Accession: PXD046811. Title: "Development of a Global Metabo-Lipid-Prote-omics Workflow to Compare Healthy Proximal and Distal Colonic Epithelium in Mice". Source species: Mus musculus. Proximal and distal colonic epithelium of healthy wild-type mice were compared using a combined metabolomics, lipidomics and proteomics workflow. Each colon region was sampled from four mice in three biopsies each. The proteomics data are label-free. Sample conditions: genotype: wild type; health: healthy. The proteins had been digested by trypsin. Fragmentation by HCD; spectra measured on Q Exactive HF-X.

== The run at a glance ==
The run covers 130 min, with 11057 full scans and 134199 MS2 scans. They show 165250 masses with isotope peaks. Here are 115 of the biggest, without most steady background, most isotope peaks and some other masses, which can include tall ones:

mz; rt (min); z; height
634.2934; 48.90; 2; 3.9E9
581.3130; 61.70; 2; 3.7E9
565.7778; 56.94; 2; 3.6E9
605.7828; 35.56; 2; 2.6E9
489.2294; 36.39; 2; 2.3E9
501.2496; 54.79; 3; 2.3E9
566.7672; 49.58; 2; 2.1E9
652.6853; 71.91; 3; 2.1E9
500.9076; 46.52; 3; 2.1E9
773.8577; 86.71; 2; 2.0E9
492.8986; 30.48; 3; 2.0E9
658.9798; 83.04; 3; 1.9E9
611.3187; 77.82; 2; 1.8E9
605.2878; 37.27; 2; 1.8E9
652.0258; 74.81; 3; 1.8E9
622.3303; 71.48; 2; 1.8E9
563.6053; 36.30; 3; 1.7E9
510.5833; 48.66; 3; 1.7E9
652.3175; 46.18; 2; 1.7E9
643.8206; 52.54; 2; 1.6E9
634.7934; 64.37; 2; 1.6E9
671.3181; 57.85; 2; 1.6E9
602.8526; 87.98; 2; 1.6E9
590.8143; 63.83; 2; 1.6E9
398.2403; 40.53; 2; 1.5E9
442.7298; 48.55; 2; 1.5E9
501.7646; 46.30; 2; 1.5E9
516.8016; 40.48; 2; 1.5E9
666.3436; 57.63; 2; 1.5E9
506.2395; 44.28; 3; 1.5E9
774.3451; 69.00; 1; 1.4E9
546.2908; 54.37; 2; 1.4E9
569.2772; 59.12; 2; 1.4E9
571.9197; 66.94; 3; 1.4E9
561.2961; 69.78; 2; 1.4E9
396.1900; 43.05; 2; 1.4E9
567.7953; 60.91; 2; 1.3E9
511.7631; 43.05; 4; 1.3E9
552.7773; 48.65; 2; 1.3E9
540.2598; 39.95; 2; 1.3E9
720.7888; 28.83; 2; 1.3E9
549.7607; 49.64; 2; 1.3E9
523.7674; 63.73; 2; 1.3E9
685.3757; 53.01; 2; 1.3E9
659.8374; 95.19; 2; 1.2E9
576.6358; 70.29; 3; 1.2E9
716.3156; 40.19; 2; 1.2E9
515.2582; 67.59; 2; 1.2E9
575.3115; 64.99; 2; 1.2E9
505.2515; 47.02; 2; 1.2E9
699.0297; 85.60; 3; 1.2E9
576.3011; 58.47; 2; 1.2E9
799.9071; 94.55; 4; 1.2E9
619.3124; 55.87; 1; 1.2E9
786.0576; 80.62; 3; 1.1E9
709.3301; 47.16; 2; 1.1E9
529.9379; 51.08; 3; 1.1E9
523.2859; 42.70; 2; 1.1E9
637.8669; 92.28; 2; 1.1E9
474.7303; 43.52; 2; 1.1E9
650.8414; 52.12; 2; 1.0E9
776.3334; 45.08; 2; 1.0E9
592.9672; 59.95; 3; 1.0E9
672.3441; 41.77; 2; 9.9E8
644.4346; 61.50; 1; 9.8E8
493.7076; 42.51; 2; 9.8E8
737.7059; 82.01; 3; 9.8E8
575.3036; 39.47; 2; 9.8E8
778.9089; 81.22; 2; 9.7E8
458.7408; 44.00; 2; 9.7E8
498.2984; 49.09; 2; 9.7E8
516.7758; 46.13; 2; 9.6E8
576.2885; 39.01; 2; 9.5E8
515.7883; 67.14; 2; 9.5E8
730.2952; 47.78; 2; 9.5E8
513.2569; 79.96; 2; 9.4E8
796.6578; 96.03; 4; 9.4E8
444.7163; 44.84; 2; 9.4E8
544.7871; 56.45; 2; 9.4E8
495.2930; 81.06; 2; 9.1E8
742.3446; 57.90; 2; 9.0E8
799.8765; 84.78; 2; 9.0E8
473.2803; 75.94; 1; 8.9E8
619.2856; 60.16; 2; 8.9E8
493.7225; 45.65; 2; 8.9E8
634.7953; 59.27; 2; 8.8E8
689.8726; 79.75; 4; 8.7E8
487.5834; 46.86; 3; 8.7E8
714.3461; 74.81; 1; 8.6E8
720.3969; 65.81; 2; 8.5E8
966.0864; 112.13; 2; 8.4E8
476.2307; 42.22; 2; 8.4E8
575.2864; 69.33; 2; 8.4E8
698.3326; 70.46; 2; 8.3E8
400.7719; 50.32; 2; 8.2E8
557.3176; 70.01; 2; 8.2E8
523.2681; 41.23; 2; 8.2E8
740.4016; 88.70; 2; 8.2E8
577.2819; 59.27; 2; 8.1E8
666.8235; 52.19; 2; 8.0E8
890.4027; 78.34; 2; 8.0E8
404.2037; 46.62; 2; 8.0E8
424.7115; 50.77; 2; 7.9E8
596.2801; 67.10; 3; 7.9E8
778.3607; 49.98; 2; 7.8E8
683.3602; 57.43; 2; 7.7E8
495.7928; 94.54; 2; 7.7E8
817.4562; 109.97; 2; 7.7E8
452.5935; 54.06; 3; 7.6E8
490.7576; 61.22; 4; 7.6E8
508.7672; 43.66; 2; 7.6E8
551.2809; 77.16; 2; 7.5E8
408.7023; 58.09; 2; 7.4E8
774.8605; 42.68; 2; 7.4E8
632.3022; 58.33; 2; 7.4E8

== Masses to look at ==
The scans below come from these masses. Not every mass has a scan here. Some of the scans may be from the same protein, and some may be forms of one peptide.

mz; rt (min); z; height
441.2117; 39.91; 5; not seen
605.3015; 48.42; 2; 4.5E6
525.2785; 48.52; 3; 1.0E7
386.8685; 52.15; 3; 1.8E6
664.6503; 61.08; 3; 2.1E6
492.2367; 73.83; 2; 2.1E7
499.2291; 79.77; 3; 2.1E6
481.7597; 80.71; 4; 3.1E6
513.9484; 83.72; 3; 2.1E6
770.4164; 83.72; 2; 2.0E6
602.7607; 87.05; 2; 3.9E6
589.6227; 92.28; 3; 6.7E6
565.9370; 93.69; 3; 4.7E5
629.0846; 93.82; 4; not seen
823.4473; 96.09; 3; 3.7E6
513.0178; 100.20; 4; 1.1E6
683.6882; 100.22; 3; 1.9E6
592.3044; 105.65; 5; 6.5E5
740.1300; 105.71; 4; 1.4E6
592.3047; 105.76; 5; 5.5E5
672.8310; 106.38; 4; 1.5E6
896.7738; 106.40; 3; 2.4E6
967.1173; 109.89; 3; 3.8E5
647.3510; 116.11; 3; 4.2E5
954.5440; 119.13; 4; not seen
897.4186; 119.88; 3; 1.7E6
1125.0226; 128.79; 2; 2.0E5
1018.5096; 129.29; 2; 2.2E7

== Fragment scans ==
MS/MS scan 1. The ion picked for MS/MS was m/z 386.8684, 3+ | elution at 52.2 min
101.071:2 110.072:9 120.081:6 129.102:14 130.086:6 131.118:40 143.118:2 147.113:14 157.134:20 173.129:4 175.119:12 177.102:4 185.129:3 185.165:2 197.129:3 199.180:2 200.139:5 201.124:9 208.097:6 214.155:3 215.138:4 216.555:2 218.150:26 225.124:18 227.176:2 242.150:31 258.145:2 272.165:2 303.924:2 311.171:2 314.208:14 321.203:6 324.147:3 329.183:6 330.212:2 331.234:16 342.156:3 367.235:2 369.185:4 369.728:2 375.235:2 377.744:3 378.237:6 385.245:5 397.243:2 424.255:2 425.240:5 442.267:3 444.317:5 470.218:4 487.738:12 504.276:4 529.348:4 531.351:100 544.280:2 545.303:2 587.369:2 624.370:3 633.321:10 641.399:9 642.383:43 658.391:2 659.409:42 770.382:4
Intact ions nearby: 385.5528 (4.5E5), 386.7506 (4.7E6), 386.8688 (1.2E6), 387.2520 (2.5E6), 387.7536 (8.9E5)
Peak labels:
110.072,imm H
120.081,imm F
157.134,a2
175.119,y1
185.129,b2
214.155,a3
242.150,b3
342.156,int(GFH)
375.235,y3
487.738,y8²⁺
504.276,y4
544.280,y9²⁺
633.321,y5
770.382,y6
Top candidate: AIGFHEESLR [99%]

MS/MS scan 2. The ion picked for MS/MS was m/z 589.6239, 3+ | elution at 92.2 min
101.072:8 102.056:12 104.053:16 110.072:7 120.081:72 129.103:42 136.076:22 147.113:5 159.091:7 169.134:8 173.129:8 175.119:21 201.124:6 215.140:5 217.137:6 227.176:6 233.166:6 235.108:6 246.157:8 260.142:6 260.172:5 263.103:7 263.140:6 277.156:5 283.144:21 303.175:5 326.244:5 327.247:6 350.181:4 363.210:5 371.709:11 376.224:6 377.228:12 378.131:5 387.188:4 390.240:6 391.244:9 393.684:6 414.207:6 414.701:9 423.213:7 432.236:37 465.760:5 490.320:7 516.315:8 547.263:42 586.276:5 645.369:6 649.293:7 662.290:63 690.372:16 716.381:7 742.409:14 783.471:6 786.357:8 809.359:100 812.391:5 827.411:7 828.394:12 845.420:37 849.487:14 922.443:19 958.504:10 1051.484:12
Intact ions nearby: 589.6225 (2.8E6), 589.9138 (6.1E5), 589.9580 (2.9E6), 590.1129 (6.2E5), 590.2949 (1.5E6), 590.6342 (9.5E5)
Peak labels:
101.072,imm Q
102.056,imm E
104.053,imm M
120.081,imm F
159.091,imm W
175.119,y1
235.108,int(FD-CO)
246.157,y2
260.142,b2
263.103,int(FD)
350.181,b6-NH3²⁺
378.131,int(FDD)
414.207,b7-H2O²⁺
414.701,b7-NH3²⁺
423.213,b7²⁺
432.236,y3
547.263,y4
662.290,y5
716.381,b6
809.359,y6
827.411,b7-H2O
828.394,b7-NH3
845.420,b7
922.443,y7
958.504,b8
1051.484,y8
Top candidate: MKLNTQEIFDDWAR [99%]

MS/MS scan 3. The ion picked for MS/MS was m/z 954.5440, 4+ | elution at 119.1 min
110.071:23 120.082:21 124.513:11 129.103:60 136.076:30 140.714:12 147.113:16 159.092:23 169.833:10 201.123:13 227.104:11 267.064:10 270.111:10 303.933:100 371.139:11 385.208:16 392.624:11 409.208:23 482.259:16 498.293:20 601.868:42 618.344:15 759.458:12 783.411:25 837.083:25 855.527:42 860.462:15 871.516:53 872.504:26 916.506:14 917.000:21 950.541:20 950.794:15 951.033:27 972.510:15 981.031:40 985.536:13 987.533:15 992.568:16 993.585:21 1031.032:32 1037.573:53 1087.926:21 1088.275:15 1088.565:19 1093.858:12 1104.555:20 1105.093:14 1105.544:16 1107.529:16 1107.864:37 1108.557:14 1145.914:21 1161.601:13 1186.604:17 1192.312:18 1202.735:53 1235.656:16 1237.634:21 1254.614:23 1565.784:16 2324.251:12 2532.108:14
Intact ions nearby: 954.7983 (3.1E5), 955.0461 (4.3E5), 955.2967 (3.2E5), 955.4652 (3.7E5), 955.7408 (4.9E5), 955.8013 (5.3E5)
Peak labels:
110.071,imm H
129.103,y1-H2O
147.113,y1
201.123,y2-NH3
601.868,y11²⁺
618.344,b11²⁺
855.527,y8
871.516,y16²⁺
916.506,b16²⁺
917.000,b16²⁺ 13C
972.510,b17-NH3²⁺
981.031,b17²⁺
985.536,b9
987.533,b26³⁺
992.568,y18²⁺
1037.573,b18²⁺
1202.735,y11
Top candidate: KIAELEMGLLHLQQNIEIPEISLPIHPIITNVAK [60%]

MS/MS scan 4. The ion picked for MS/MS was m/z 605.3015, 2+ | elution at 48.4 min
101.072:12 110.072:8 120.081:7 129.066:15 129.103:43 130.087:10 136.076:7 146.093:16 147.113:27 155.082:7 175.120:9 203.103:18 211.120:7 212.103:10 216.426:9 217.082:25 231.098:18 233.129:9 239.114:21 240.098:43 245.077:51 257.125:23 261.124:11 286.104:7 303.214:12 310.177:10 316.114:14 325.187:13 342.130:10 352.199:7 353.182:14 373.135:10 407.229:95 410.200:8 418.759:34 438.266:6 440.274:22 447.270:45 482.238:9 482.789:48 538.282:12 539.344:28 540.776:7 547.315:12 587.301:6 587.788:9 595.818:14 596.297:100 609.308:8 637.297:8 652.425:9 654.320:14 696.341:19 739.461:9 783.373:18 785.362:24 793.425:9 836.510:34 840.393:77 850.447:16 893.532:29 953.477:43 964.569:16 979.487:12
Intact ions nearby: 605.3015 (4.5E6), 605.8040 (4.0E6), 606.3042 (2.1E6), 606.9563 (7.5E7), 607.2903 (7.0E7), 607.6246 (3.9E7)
Peak labels:
101.072,a1
129.103,y1-H2O
130.087,y1-NH3
136.076,imm Y
147.113,y1
233.129,int(PY-CO)
239.114,b2-H2O
240.098,b2-NH3
257.125,b2
261.124,int(PY)
310.177,y2
352.199,b3-H2O
353.182,b3-NH3
407.229,y3
410.200,b4-NH3
596.297,parent-H2O²⁺
609.308,y5
654.320,b7-H2O
696.341,y6
783.373,y7
785.362,b8-H2O
840.393,y8
953.477,y9
Top candidate: QQIGSSAMPYK [99%]
Probably mixed in: TEEGPTLSYGR [z=2] - y1 175.120, b2 231.098, y4 482.238, y7 793.425, y8 850.447, y9 979.487

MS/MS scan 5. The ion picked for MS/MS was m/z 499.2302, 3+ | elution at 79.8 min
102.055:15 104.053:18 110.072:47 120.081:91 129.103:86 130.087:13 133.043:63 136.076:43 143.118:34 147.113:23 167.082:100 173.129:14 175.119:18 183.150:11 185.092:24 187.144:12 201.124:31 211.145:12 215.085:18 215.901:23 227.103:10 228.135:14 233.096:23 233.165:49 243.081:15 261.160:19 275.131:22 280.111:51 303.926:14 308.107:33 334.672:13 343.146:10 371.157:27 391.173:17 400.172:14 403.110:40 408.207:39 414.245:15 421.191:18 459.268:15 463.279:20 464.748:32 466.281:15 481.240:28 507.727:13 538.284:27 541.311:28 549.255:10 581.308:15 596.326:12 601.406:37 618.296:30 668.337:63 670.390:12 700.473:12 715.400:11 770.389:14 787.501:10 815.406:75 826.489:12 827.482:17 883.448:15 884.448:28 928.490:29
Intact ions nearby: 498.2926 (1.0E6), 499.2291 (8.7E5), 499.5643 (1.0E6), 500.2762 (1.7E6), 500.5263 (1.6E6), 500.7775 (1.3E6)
Peak labels:
102.055,a1
104.053,imm M
120.081,imm F
129.103,y1-H2O
130.087,y1-NH3
133.043,imm C(cam)
136.076,imm Y
147.113,y1
233.096,a2
243.081,b2-H2O
334.672,y5²⁺
403.110,b3-H2O
408.207,y6²⁺
421.191,int(C(cam)FL)
464.748,y7²⁺
466.281,y3
538.284,y8²⁺
581.308,y4
618.296,y9²⁺
668.337,y5
815.406,y6
928.490,y7
Top candidate: EMC(cam)FLFSDRYK [99%]

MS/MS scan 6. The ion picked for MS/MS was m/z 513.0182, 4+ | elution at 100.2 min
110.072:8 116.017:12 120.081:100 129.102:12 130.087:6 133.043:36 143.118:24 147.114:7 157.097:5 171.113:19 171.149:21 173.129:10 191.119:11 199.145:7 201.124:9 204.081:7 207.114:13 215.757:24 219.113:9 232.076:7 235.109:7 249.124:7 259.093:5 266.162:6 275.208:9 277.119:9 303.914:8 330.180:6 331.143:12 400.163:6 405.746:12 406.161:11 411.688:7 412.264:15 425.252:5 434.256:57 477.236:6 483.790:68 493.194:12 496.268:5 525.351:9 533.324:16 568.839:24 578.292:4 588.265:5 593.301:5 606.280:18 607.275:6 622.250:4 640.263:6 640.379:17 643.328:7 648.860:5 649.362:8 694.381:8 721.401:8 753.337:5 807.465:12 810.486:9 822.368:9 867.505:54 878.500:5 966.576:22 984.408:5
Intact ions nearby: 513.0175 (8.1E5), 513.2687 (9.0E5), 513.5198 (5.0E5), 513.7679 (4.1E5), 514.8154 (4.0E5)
Peak labels:
110.072,imm H
120.081,imm F
129.102,y1-H2O
130.087,y1-NH3
133.043,imm C(cam)
143.118,int(AV-CO)
147.114,y1
157.097,int(VG)
171.113,int(AV)
171.149,int(VV-CO)
173.129,a2
199.145,int(VV)
201.124,b2
204.081,int(C(cam)A-CO)
207.114,int(SF-CO)
232.076,int(C(cam)A)
235.109,int(SF)
249.124,int(FE-CO)
259.093,int(EE)
266.162,int(HK)
275.208,y2
277.119,int(FE)
330.180,b3-H2O
331.143,int(C(cam)AV)
405.746,y7²⁺
406.161,int(FEE)
412.264,y3
425.252,y8-H2O²⁺
434.256,y8²⁺
477.236,b4
483.790,y9²⁺
493.194,int(SFEE)
525.351,y4
533.324,y10²⁺
568.839,y11²⁺
588.265,b5-H2O
606.280,b5
640.379,y5
648.860,y12²⁺
810.486,y7
867.505,y8
966.576,y9
984.408,b8
Top candidate: ISFEEFC(cam)AVVGGLDIHKK [99%]

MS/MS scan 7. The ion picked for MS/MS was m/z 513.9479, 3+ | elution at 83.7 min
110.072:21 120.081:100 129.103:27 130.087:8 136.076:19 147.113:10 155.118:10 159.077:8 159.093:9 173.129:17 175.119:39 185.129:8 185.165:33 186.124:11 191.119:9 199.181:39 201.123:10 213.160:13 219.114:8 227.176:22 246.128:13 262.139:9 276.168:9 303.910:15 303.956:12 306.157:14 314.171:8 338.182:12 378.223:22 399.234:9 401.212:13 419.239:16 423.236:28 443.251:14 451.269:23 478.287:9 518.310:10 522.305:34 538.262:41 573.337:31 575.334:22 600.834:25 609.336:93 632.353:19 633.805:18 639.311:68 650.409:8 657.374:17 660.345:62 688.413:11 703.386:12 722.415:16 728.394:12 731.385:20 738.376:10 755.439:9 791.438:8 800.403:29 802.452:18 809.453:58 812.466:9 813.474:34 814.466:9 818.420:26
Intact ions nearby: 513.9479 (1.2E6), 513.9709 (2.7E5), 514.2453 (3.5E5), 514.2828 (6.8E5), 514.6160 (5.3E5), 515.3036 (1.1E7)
Peak labels:
120.081,imm F
136.076,imm Y
159.077,int(AS)
173.129,int(SL-CO)
175.119,y1
185.129,int(AL)
191.119,b3-H2O²⁺
201.123,int(SL)
219.114,int(FA)
338.182,y2
399.234,b3
451.269,y3
522.305,y4
609.336,y5
632.353,a5
660.345,b5
703.386,a6
722.415,y6
731.385,b6
791.438,y7-H2O
800.403,b7-H2O
809.453,y7
818.420,b7
Top candidate: RLENFASLSALYR [99%]

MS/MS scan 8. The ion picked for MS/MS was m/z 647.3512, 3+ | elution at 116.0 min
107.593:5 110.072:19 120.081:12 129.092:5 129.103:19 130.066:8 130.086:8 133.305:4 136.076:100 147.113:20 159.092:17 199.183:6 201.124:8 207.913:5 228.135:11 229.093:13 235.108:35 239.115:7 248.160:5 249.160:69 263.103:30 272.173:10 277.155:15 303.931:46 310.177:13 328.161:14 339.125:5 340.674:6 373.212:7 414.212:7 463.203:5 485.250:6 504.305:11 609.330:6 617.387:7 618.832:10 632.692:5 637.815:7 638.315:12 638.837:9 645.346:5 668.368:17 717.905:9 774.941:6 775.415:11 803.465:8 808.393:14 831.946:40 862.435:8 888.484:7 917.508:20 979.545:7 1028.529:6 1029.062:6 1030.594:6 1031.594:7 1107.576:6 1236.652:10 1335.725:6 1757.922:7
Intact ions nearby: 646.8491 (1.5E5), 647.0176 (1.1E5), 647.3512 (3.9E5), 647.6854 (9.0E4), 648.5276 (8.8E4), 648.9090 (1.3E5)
Peak labels:
129.103,y1-H2O
130.086,y1-NH3
136.076,imm Y
147.113,y1
159.092,imm W
228.135,int(LN)
229.093,int(NN)
249.160,a2
277.155,b2
310.177,y2
328.161,int(NNV)
609.330,y4
618.832,y9²⁺
668.368,y10²⁺
717.905,y11²⁺
831.946,y13²⁺
888.484,y14²⁺
979.545,y7
1236.652,y9
1335.725,y10
Top candidate: YLNNVVEQLKEWLYK via the M+1 peak [99%]

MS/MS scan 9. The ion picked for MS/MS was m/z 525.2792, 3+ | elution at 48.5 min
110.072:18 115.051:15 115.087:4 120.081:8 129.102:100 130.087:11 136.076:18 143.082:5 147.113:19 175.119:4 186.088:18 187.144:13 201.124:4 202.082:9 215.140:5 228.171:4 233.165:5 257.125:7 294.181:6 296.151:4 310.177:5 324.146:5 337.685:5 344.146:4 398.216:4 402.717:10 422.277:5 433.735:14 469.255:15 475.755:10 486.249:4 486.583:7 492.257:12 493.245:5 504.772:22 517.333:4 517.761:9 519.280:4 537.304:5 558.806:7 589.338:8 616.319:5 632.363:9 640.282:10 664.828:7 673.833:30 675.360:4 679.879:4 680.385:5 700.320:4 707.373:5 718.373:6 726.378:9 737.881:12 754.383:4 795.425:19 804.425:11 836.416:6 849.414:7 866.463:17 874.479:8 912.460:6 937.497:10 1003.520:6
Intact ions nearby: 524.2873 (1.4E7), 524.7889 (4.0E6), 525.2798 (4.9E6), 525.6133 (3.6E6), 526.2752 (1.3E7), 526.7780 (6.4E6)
Peak labels:
110.072,imm H
120.081,imm F
129.102,y1-H2O
130.087,y1-NH3
147.113,y1
228.171,b2
294.181,y2
337.685,y5²⁺
344.146,int(DDI)
422.277,y3
492.257,y12³⁺
519.280,parent-H2O³⁺
537.304,y4
558.806,y9²⁺
616.319,y10²⁺
664.828,y11-H2O²⁺
673.833,y11²⁺
737.881,y12²⁺
874.479,y7
1003.520,y8
Top candidate: VKDDIESLHDKFK [99%]

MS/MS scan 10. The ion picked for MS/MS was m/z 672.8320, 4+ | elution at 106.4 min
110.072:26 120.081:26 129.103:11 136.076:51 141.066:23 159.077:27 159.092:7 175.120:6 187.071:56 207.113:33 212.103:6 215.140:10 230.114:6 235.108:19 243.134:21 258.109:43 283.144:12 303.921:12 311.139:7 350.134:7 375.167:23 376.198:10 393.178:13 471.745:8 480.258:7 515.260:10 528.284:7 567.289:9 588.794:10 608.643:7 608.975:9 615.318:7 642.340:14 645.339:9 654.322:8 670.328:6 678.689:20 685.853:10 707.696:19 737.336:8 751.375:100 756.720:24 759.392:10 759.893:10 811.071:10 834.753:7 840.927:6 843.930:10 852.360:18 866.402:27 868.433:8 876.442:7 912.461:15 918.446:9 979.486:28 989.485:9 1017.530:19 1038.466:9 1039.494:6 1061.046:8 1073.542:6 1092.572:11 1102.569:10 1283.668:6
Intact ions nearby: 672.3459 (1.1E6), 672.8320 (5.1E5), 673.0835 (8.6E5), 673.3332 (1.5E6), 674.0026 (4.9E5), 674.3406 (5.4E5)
Peak labels:
110.072,imm H
120.081,imm F
136.076,imm Y
159.077,a2
175.120,y1
187.071,b2
207.113,int(AY-CO)
215.140,int(LE-CO)
230.114,a3
235.108,int(AY)
243.134,int(LE)
258.109,b3
283.144,int(YF-CO)
311.139,int(YF)
350.134,int(DAY)
393.178,int(SFTG)
480.258,y4
567.289,y5
608.643,y16³⁺
608.975,y16³⁺ 13C
615.318,y11²⁺
654.322,y6
678.689,y18³⁺
707.696,y19³⁺
751.375,y7
756.720,y20³⁺
811.071,y21³⁺
834.753,y22³⁺
843.930,y15²⁺
866.402,y8
912.461,y16²⁺
979.486,y9
1017.530,y18²⁺
1061.046,y19²⁺
1092.572,y10
Top candidate: ADAYFSPIHSQLEHLLDPSSFTGR [99%]

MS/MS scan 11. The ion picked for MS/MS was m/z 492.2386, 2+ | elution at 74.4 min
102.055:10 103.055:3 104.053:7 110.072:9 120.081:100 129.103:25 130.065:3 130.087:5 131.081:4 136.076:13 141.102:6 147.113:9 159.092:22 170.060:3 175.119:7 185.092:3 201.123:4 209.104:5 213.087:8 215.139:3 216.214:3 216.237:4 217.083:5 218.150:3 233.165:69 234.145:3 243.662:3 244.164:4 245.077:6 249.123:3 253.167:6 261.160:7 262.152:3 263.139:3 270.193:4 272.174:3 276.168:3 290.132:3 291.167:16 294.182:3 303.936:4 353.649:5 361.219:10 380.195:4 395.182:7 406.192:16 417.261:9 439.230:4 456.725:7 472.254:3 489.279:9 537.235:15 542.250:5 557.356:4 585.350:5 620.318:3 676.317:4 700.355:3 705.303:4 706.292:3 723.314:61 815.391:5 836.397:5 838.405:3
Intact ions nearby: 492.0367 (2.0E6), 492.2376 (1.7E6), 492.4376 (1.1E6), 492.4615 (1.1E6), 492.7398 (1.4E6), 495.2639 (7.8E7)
Peak labels:
104.053,imm M
120.081,imm F
129.103,y1-H2O
130.087,y1-NH3
147.113,y1
159.092,imm W
233.165,a2
234.145,y2
261.160,b2
291.167,y3
353.649,y6-NH3²⁺
406.192,y4
537.235,y5
705.303,y6-H2O
706.292,y6-NH3
723.314,y6
836.397,y7
Top candidate: FIWMDGSK [99%]

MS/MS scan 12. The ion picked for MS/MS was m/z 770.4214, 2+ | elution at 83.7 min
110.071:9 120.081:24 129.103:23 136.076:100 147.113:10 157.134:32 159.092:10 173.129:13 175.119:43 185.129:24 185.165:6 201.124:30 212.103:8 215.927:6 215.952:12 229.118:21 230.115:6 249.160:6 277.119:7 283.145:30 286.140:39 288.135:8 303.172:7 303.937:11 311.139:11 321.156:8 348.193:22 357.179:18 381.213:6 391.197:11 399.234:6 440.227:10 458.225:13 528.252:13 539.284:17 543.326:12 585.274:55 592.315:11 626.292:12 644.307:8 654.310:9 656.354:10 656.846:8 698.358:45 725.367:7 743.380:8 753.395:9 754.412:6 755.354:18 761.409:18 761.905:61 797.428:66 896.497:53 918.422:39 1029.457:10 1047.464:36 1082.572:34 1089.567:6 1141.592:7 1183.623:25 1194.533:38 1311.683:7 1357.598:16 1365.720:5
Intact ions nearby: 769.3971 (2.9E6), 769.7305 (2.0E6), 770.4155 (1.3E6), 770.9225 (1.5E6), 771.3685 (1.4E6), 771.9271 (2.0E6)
Peak labels:
120.081,imm F
136.076,imm Y
175.119,y1
321.156,y2-NH3
348.193,int(ALY)
399.234,b3
592.315,y5-NH3
761.409,parent-H2O²⁺
761.905,parent-NH3²⁺
1089.567,b10
1141.592,y10
1365.720,b12
Top candidate: RLENFASLSALYR [90%]
Probably mixed in: DLGATWVVLGHSER [z=2] - b2 229.118, b3 286.140, b4 357.179, b5 458.225, y4 528.252, y5 585.274, b6 644.307, y6 698.358, y7 797.428, y8 896.497, y9 1082.572, y10 1183.623, y12 1311.683

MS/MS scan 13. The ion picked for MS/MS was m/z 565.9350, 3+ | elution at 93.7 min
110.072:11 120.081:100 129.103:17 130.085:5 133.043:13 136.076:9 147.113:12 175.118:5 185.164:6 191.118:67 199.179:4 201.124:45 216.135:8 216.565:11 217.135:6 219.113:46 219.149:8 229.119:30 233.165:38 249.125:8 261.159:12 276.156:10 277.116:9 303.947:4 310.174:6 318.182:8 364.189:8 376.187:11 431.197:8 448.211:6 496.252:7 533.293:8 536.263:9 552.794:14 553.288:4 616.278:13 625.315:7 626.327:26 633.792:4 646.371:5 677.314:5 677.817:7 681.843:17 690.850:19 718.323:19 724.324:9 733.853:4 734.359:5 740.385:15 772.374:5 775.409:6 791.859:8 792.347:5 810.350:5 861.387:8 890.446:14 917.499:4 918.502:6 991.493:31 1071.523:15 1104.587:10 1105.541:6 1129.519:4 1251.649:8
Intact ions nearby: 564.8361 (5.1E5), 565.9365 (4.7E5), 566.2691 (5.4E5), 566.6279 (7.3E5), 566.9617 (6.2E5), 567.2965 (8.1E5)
Peak labels:
110.072,imm H
120.081,imm F
133.043,imm C(cam)
175.118,y1
233.165,a2
261.159,b2
318.182,b3
431.197,y7²⁺
448.211,y4
536.263,y9²⁺
616.278,y10²⁺
718.323,y12²⁺
724.324,y6
791.859,y13²⁺
861.387,y7
1071.523,y9
Top candidate: LFGFC(cam)PLHFEGSER [99%]
Probably mixed in: AFVEFLTDEIKEEK [z=3] - y1 147.113, b2 219.113, y2 276.156, y4 533.293, y5 646.371, y7 890.446, y8 991.493, y10 1251.649

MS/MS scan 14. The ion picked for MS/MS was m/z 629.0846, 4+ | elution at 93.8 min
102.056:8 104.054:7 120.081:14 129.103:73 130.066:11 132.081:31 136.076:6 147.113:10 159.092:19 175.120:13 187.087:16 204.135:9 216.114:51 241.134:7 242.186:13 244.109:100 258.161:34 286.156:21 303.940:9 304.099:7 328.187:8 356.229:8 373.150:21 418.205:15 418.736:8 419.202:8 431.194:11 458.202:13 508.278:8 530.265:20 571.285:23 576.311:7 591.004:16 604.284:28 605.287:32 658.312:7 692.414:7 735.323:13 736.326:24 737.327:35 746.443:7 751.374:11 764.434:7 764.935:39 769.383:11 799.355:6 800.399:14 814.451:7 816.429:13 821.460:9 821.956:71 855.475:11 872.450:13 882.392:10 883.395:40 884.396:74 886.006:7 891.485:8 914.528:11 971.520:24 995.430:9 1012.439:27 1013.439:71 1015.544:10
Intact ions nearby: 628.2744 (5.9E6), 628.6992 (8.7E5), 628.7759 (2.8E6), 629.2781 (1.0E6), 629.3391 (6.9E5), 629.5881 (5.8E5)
Peak labels:
120.081,imm F
129.103,y1-H2O
147.113,y1
204.135,y2
458.202,b4
571.285,b5
746.443,y7
751.374,b7-H2O
769.383,b7
800.399,b14²⁺
816.429,y15²⁺
914.528,y9
Top candidate: DRADLPTLGFTHFQPAQLTTVGK [90%]
Probably mixed in: GWEFMWNER [z=2] - y1 175.120, b2 244.109, b3 373.150, y3 418.205, y4 604.284, y5 735.323, y6 882.392

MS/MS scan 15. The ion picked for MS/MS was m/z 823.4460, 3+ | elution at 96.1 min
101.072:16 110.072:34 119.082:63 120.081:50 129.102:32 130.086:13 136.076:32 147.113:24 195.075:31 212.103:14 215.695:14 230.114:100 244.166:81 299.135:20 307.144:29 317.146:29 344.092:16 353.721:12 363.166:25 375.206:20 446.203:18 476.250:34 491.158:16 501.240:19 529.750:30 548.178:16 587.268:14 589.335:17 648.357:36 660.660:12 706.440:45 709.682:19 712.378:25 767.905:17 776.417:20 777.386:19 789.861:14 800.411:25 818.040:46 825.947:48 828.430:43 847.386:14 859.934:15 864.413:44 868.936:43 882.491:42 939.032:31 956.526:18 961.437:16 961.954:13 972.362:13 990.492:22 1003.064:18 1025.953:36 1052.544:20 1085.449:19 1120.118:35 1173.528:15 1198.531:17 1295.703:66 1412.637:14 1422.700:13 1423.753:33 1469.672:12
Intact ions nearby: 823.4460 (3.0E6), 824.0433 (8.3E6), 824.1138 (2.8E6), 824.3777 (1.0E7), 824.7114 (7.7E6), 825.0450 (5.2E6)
Peak labels:
101.072,imm Q
120.081,imm F
129.102,y1-H2O
130.086,y1-NH3
147.113,y1
212.103,b2-H2O
230.114,b2
244.166,y2
299.135,b3-H2O
317.146,b3
363.166,int(QSF)
375.206,y3
446.203,b4-H2O
476.250,int(SFQL)
648.357,y11²⁺
767.905,y14-NH3²⁺
776.417,y14²⁺
825.947,y15²⁺
828.430,y7
882.491,y16²⁺
939.032,y17²⁺
956.526,y8
1003.064,y18²⁺
1120.118,y20²⁺
1295.703,y11
1423.753,y13
Top candidate: TQSFQLIVQGAPELKPNEIMPK [99%]

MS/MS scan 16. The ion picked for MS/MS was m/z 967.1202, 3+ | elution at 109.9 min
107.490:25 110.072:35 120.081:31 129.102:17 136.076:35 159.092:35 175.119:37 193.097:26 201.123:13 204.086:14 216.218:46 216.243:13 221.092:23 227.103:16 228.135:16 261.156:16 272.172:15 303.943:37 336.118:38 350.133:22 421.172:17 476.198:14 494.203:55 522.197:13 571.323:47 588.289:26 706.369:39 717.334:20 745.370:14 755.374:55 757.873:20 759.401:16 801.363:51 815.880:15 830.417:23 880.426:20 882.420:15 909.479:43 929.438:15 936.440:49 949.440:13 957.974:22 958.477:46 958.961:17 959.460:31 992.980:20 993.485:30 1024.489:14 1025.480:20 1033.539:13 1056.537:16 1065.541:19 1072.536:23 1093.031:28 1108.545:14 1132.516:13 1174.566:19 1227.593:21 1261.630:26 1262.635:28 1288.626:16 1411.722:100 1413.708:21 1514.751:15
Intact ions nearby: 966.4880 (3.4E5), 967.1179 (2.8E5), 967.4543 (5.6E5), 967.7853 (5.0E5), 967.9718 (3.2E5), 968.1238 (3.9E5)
Peak labels:
120.081,imm F
129.102,y1-H2O
136.076,imm Y
193.097,a2
221.092,b2
228.135,int(GAV)
261.156,y2
350.133,b3
421.172,b4
757.873,y13²⁺
909.479,y7
936.440,y17²⁺
992.980,y18²⁺
993.485,y18²⁺ 13C
1056.537,y8
1093.031,y20²⁺
1174.566,y21²⁺
1514.751,y13
Top candidate: GYEAMYSLLGNAN(deam)GAVC(cam)AFPFKFENK [70%] or GYEAMYSLLGN(deam)ANGAVC(cam)AFPFKFENK [15%]
The peaks do not settle the modification site.

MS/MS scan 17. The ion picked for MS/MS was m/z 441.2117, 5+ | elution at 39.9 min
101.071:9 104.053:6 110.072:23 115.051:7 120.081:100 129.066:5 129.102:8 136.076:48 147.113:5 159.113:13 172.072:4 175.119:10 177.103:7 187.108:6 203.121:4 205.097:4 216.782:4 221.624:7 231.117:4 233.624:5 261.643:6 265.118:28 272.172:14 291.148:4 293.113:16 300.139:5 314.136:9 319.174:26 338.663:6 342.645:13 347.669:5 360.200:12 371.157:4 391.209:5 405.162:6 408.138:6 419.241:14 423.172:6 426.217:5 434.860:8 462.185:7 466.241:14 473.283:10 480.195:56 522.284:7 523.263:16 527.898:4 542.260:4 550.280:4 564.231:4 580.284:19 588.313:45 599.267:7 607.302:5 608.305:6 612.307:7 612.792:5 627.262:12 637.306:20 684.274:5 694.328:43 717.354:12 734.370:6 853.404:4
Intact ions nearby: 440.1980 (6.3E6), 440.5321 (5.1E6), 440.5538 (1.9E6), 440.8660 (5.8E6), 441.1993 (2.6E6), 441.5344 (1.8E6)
Peak labels:
104.053,imm M
110.072,imm H
120.081,imm F
129.102,y1-H2O
147.113,y1
261.643,b4²⁺
522.284,b4
527.898,y13³⁺
564.231,y4
599.267,y15³⁺
734.370,b6-H2O
Top candidate: LRHDVMAHVHTFGHC(cam)C(cam)PK [90%]

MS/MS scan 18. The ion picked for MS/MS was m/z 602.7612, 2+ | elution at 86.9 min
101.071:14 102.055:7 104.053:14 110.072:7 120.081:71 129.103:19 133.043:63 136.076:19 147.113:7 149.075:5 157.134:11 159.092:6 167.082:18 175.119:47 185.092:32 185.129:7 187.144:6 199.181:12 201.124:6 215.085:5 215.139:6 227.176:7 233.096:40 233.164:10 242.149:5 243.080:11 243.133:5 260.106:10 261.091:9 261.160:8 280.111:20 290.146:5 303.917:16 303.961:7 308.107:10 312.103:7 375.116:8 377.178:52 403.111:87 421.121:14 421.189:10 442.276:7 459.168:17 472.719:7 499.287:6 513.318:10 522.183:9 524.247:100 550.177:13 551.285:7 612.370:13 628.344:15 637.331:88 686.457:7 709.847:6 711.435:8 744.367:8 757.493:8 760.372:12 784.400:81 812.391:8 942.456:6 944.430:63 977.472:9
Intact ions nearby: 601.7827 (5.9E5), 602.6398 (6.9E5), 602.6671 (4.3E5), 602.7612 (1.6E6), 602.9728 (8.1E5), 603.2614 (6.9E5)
Compared with scan 5, this peptide measures about 291.16 Da lighter. Moved by the same mass: scan 5's y3 to 175.119 (y1 here), y4 to 290.146 (y2 here), y5 to 377.178 (y3 here), y6 to 524.247 (y4 here), y7 to 637.331 (y5 here).
Peak labels:
102.055,a1
104.053,imm M
120.081,imm F
133.043,imm C(cam)
175.119,y1
233.096,a2
233.164,int(FL-CO)
243.080,b2-H2O
261.091,b2
261.160,int(FL)
280.111,int(C(cam)F-CO)
290.146,y2
308.107,int(C(cam)F)
377.178,y3
403.111,b3-H2O
421.121,b3
421.189,int(C(cam)FL)
472.719,y7²⁺
524.247,y4
550.177,b4-H2O
637.331,y5
784.400,y6
944.430,y7
Top candidate: EMC(cam)FLFSDR [99%]

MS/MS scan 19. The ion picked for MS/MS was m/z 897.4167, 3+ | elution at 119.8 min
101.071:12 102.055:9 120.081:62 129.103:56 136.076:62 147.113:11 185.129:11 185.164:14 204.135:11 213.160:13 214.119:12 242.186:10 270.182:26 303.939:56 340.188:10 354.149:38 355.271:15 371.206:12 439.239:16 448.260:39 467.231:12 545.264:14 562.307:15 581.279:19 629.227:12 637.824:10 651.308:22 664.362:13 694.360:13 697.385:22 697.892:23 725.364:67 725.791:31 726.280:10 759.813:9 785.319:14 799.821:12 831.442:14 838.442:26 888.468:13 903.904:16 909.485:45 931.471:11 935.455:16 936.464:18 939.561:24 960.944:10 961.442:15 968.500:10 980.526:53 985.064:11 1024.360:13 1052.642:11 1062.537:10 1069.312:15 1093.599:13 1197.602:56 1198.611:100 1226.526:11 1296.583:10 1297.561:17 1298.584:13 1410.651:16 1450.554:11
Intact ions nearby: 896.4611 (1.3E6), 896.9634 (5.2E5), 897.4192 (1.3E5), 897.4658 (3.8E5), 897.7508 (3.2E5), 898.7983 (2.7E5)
Peak labels:
120.081,imm F
129.103,y1-H2O
136.076,imm Y
147.113,y1
204.135,y2
214.119,b2
448.260,y4
562.307,y5
725.364,y6
725.791,b12²⁺
838.442,y7
909.485,y8
980.526,y9
1093.599,y10
1450.554,b12
Top candidate: VNNVFDHFSDC(cam)DFLAALYNPFGK [99%]

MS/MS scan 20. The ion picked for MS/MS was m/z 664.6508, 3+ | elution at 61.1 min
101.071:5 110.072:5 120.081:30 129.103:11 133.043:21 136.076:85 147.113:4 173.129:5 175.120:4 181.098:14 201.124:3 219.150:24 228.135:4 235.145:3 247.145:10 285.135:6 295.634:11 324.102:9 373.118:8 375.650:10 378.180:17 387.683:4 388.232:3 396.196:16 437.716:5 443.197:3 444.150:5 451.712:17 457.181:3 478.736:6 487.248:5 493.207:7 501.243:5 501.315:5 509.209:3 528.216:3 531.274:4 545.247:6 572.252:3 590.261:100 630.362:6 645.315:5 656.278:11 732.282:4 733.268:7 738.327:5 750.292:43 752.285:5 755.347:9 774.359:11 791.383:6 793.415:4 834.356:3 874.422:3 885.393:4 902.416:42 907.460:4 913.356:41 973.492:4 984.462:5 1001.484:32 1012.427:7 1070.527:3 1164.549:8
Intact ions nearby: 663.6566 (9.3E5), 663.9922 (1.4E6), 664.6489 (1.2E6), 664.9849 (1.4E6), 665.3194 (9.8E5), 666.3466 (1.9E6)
Peak labels:
136.076,imm Y
175.120,y1
388.232,y3
501.315,y4
630.362,y5
738.327,b6
793.415,y6
907.460,y7
1070.527,y8
Top candidate: KNYMSNPSYNYEIVNR [99%]

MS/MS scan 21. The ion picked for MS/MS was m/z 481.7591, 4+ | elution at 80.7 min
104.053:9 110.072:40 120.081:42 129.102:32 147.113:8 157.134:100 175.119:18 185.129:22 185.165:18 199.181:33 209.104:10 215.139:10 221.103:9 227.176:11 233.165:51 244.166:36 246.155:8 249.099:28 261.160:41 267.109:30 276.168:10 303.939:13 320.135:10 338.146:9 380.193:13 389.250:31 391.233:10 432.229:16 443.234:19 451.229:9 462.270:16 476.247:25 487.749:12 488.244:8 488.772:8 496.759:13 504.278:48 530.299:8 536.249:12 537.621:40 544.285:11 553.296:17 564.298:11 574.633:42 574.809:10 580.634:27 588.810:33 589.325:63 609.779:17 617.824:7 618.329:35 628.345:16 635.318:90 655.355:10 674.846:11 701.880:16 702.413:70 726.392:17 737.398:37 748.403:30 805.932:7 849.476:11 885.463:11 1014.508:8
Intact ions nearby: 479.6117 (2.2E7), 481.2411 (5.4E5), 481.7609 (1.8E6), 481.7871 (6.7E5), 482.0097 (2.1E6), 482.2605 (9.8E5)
Peak labels:
104.053,imm M
110.072,imm H
120.081,imm F
157.134,a2
175.119,y1
185.129,b2
209.104,int(HA)
215.139,int(LT)
249.099,int(EH-H2O)
267.109,int(EH)
276.168,y2
320.135,int(EHA-H2O)
338.146,int(EHA)
380.193,int(LEH)
389.250,y3
443.234,y7²⁺
451.229,b4
504.278,y4
537.621,y13³⁺
564.298,y9²⁺
580.634,y14³⁺
588.810,b10²⁺
618.329,y15³⁺
628.345,y10²⁺
635.318,y5
701.880,y11²⁺
737.398,y12²⁺
748.403,y6
805.932,y13²⁺
885.463,y7
1014.508,y8
Top candidate: ALEHAFKLEHIMDLTR [99%]

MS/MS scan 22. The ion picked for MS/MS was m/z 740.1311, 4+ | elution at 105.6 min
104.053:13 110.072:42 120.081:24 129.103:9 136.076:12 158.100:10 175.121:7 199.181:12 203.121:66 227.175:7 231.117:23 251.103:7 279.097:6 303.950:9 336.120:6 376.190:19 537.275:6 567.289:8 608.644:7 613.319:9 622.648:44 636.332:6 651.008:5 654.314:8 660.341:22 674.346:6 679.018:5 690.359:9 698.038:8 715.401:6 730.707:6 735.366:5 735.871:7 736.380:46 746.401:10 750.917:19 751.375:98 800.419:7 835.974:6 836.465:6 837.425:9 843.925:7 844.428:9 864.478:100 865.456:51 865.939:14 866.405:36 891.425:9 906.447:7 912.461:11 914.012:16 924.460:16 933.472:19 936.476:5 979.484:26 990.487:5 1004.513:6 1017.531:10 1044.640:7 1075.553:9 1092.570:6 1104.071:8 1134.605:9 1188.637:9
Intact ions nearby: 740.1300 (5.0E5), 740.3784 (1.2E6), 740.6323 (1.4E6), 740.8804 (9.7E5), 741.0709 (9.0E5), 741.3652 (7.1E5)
Against scan 10, this peptide measures about 269.20 Da heavier. Shared peaks include scan 10's y7, y8, y9, y10, y15²⁺, y16²⁺, y16³⁺ and y18²⁺.
Peak labels:
110.072,imm H
120.081,imm F
136.076,imm Y
175.121,y1
199.181,int(LL-CO)
227.175,int(LL)
376.190,y7²⁺
567.289,y5
608.644,y16³⁺
622.648,b16³⁺
636.332,b11²⁺
654.314,y6
660.341,b17³⁺
690.359,b6
698.038,b18³⁺
735.366,b13-NH3²⁺
735.871,parent-NH3⁴⁺
736.380,y13²⁺
751.375,y7
800.419,b14²⁺
837.425,b7
843.925,y15²⁺
844.428,y15²⁺ 13C
866.405,y8
906.447,b8-H2O
912.461,y16²⁺
924.460,b8
933.472,b16²⁺
979.484,y9
1017.531,y18²⁺
1075.553,y10-NH3
1092.570,y10
1104.071,b19²⁺
1134.605,b10
Top candidate: IRADAYFSPIHSQLEHLLDPSSFTGR [99%]

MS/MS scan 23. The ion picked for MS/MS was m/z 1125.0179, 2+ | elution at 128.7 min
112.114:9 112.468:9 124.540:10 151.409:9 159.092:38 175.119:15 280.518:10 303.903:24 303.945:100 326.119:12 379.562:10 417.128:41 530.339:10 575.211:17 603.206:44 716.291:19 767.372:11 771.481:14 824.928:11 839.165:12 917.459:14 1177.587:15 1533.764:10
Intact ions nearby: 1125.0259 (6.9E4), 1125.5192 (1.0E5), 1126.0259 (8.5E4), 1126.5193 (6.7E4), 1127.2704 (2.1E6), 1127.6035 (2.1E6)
Peak labels:
159.092,imm W
175.119,y1
417.128,b3
530.339,y4
575.211,a4
603.206,b4
716.291,b5
767.372,y12²⁺
771.481,y6
1177.587,y9
1533.764,y12
Top candidate: C(pyrocam)C(cam)LWIQDLC(cam)MDLQNLKR [40%]

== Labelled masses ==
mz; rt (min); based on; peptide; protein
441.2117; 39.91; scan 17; LRHDVMAHVHTFGHC(cam)C(cam)PK; Adsl
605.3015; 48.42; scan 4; QQIGSSAMPYK; Adsl
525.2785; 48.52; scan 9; VKDDIESLHDKFK; Dync1h1
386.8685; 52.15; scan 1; AIGFHEESLR; Rhpn2
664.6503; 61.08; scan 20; KNYMSNPSYNYEIVNR; Dync1h1
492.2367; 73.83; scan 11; FIWMDGSK; Mrc1
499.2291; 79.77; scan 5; EMC(cam)FLFSDRYK; Adsl
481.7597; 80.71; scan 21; ALEHAFKLEHIMDLTR; Dync1h1
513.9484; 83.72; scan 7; RLENFASLSALYR; Nudt19
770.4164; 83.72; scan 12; RLENFASLSALYR; Nudt19
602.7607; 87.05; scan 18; EMC(cam)FLFSDR; Adsl
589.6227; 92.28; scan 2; MKLNTQEIFDDWAR; Dync1h1
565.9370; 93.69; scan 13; LFGFC(cam)PLHFEGSER; Mrc1
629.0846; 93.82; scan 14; DRADLPTLGFTHFQPAQLTTVGK; Adsl
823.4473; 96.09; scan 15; TQSFQLIVQGAPELKPNEIMPK; Bcam
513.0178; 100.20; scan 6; ISFEEFC(cam)AVVGGLDIHKK; Ppp3r1
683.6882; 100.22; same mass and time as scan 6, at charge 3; ISFEEFC(cam)AVVGGLDIHKK; Ppp3r1
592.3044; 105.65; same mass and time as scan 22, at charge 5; IRADAYFSPIHSQLEHLLDPSSFTGR; Adsl
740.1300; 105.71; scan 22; IRADAYFSPIHSQLEHLLDPSSFTGR; Adsl
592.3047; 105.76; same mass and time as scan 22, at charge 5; IRADAYFSPIHSQLEHLLDPSSFTGR; Adsl
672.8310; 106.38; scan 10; ADAYFSPIHSQLEHLLDPSSFTGR; Adsl
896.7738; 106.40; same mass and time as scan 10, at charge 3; ADAYFSPIHSQLEHLLDPSSFTGR; Adsl
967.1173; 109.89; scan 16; GYEAMYSLLGNAN(deam)GAVC(cam)AFPFKFENK (site uncertain); Mrc1
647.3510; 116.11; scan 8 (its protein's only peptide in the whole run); YLNNVVEQLKEWLYK via the M+1 peak; Mad2l1 (rests on one peptide)
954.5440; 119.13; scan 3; KIAELEMGLLHLQQNIEIPEISLPIHPIITNVAK (uncertain); Dync1h1, if the peptide is right
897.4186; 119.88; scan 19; VNNVFDHFSDC(cam)DFLAALYNPFGK; Tnfaip8
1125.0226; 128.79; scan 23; C(pyrocam)C(cam)LWIQDLC(cam)MDLQNLKR (only a guess); Adsl, if the peptide is right
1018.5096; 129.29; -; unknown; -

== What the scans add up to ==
- Scans 2, 9, 20 and 21: 4 peptides of Cytoplasmic dynein 1 heavy chain 1 (Dync1h1, Q9JHU4). These scans cover residues 610-622, 689-702, 2434-2449 and 3367-3382 of its 4644 residues. Scan 3 may belong here too.
- Scans 4, 5, 10, 14, 17, 18 and 22: 7 peptides of Adenylosuccinate lyase (Adsl, P54822). These scans cover residues 25-35, 84-101, 148-170, 285-295 and 427-452 of its 484 residues. Scan 23 may belong here too.
- Scans 11, 13 and 16: 3 peptides of Macrophage mannose receptor 1 (Mrc1, Q61830). These scans cover residues 152-177, 205-218 and 872-879 of its 1456 residues.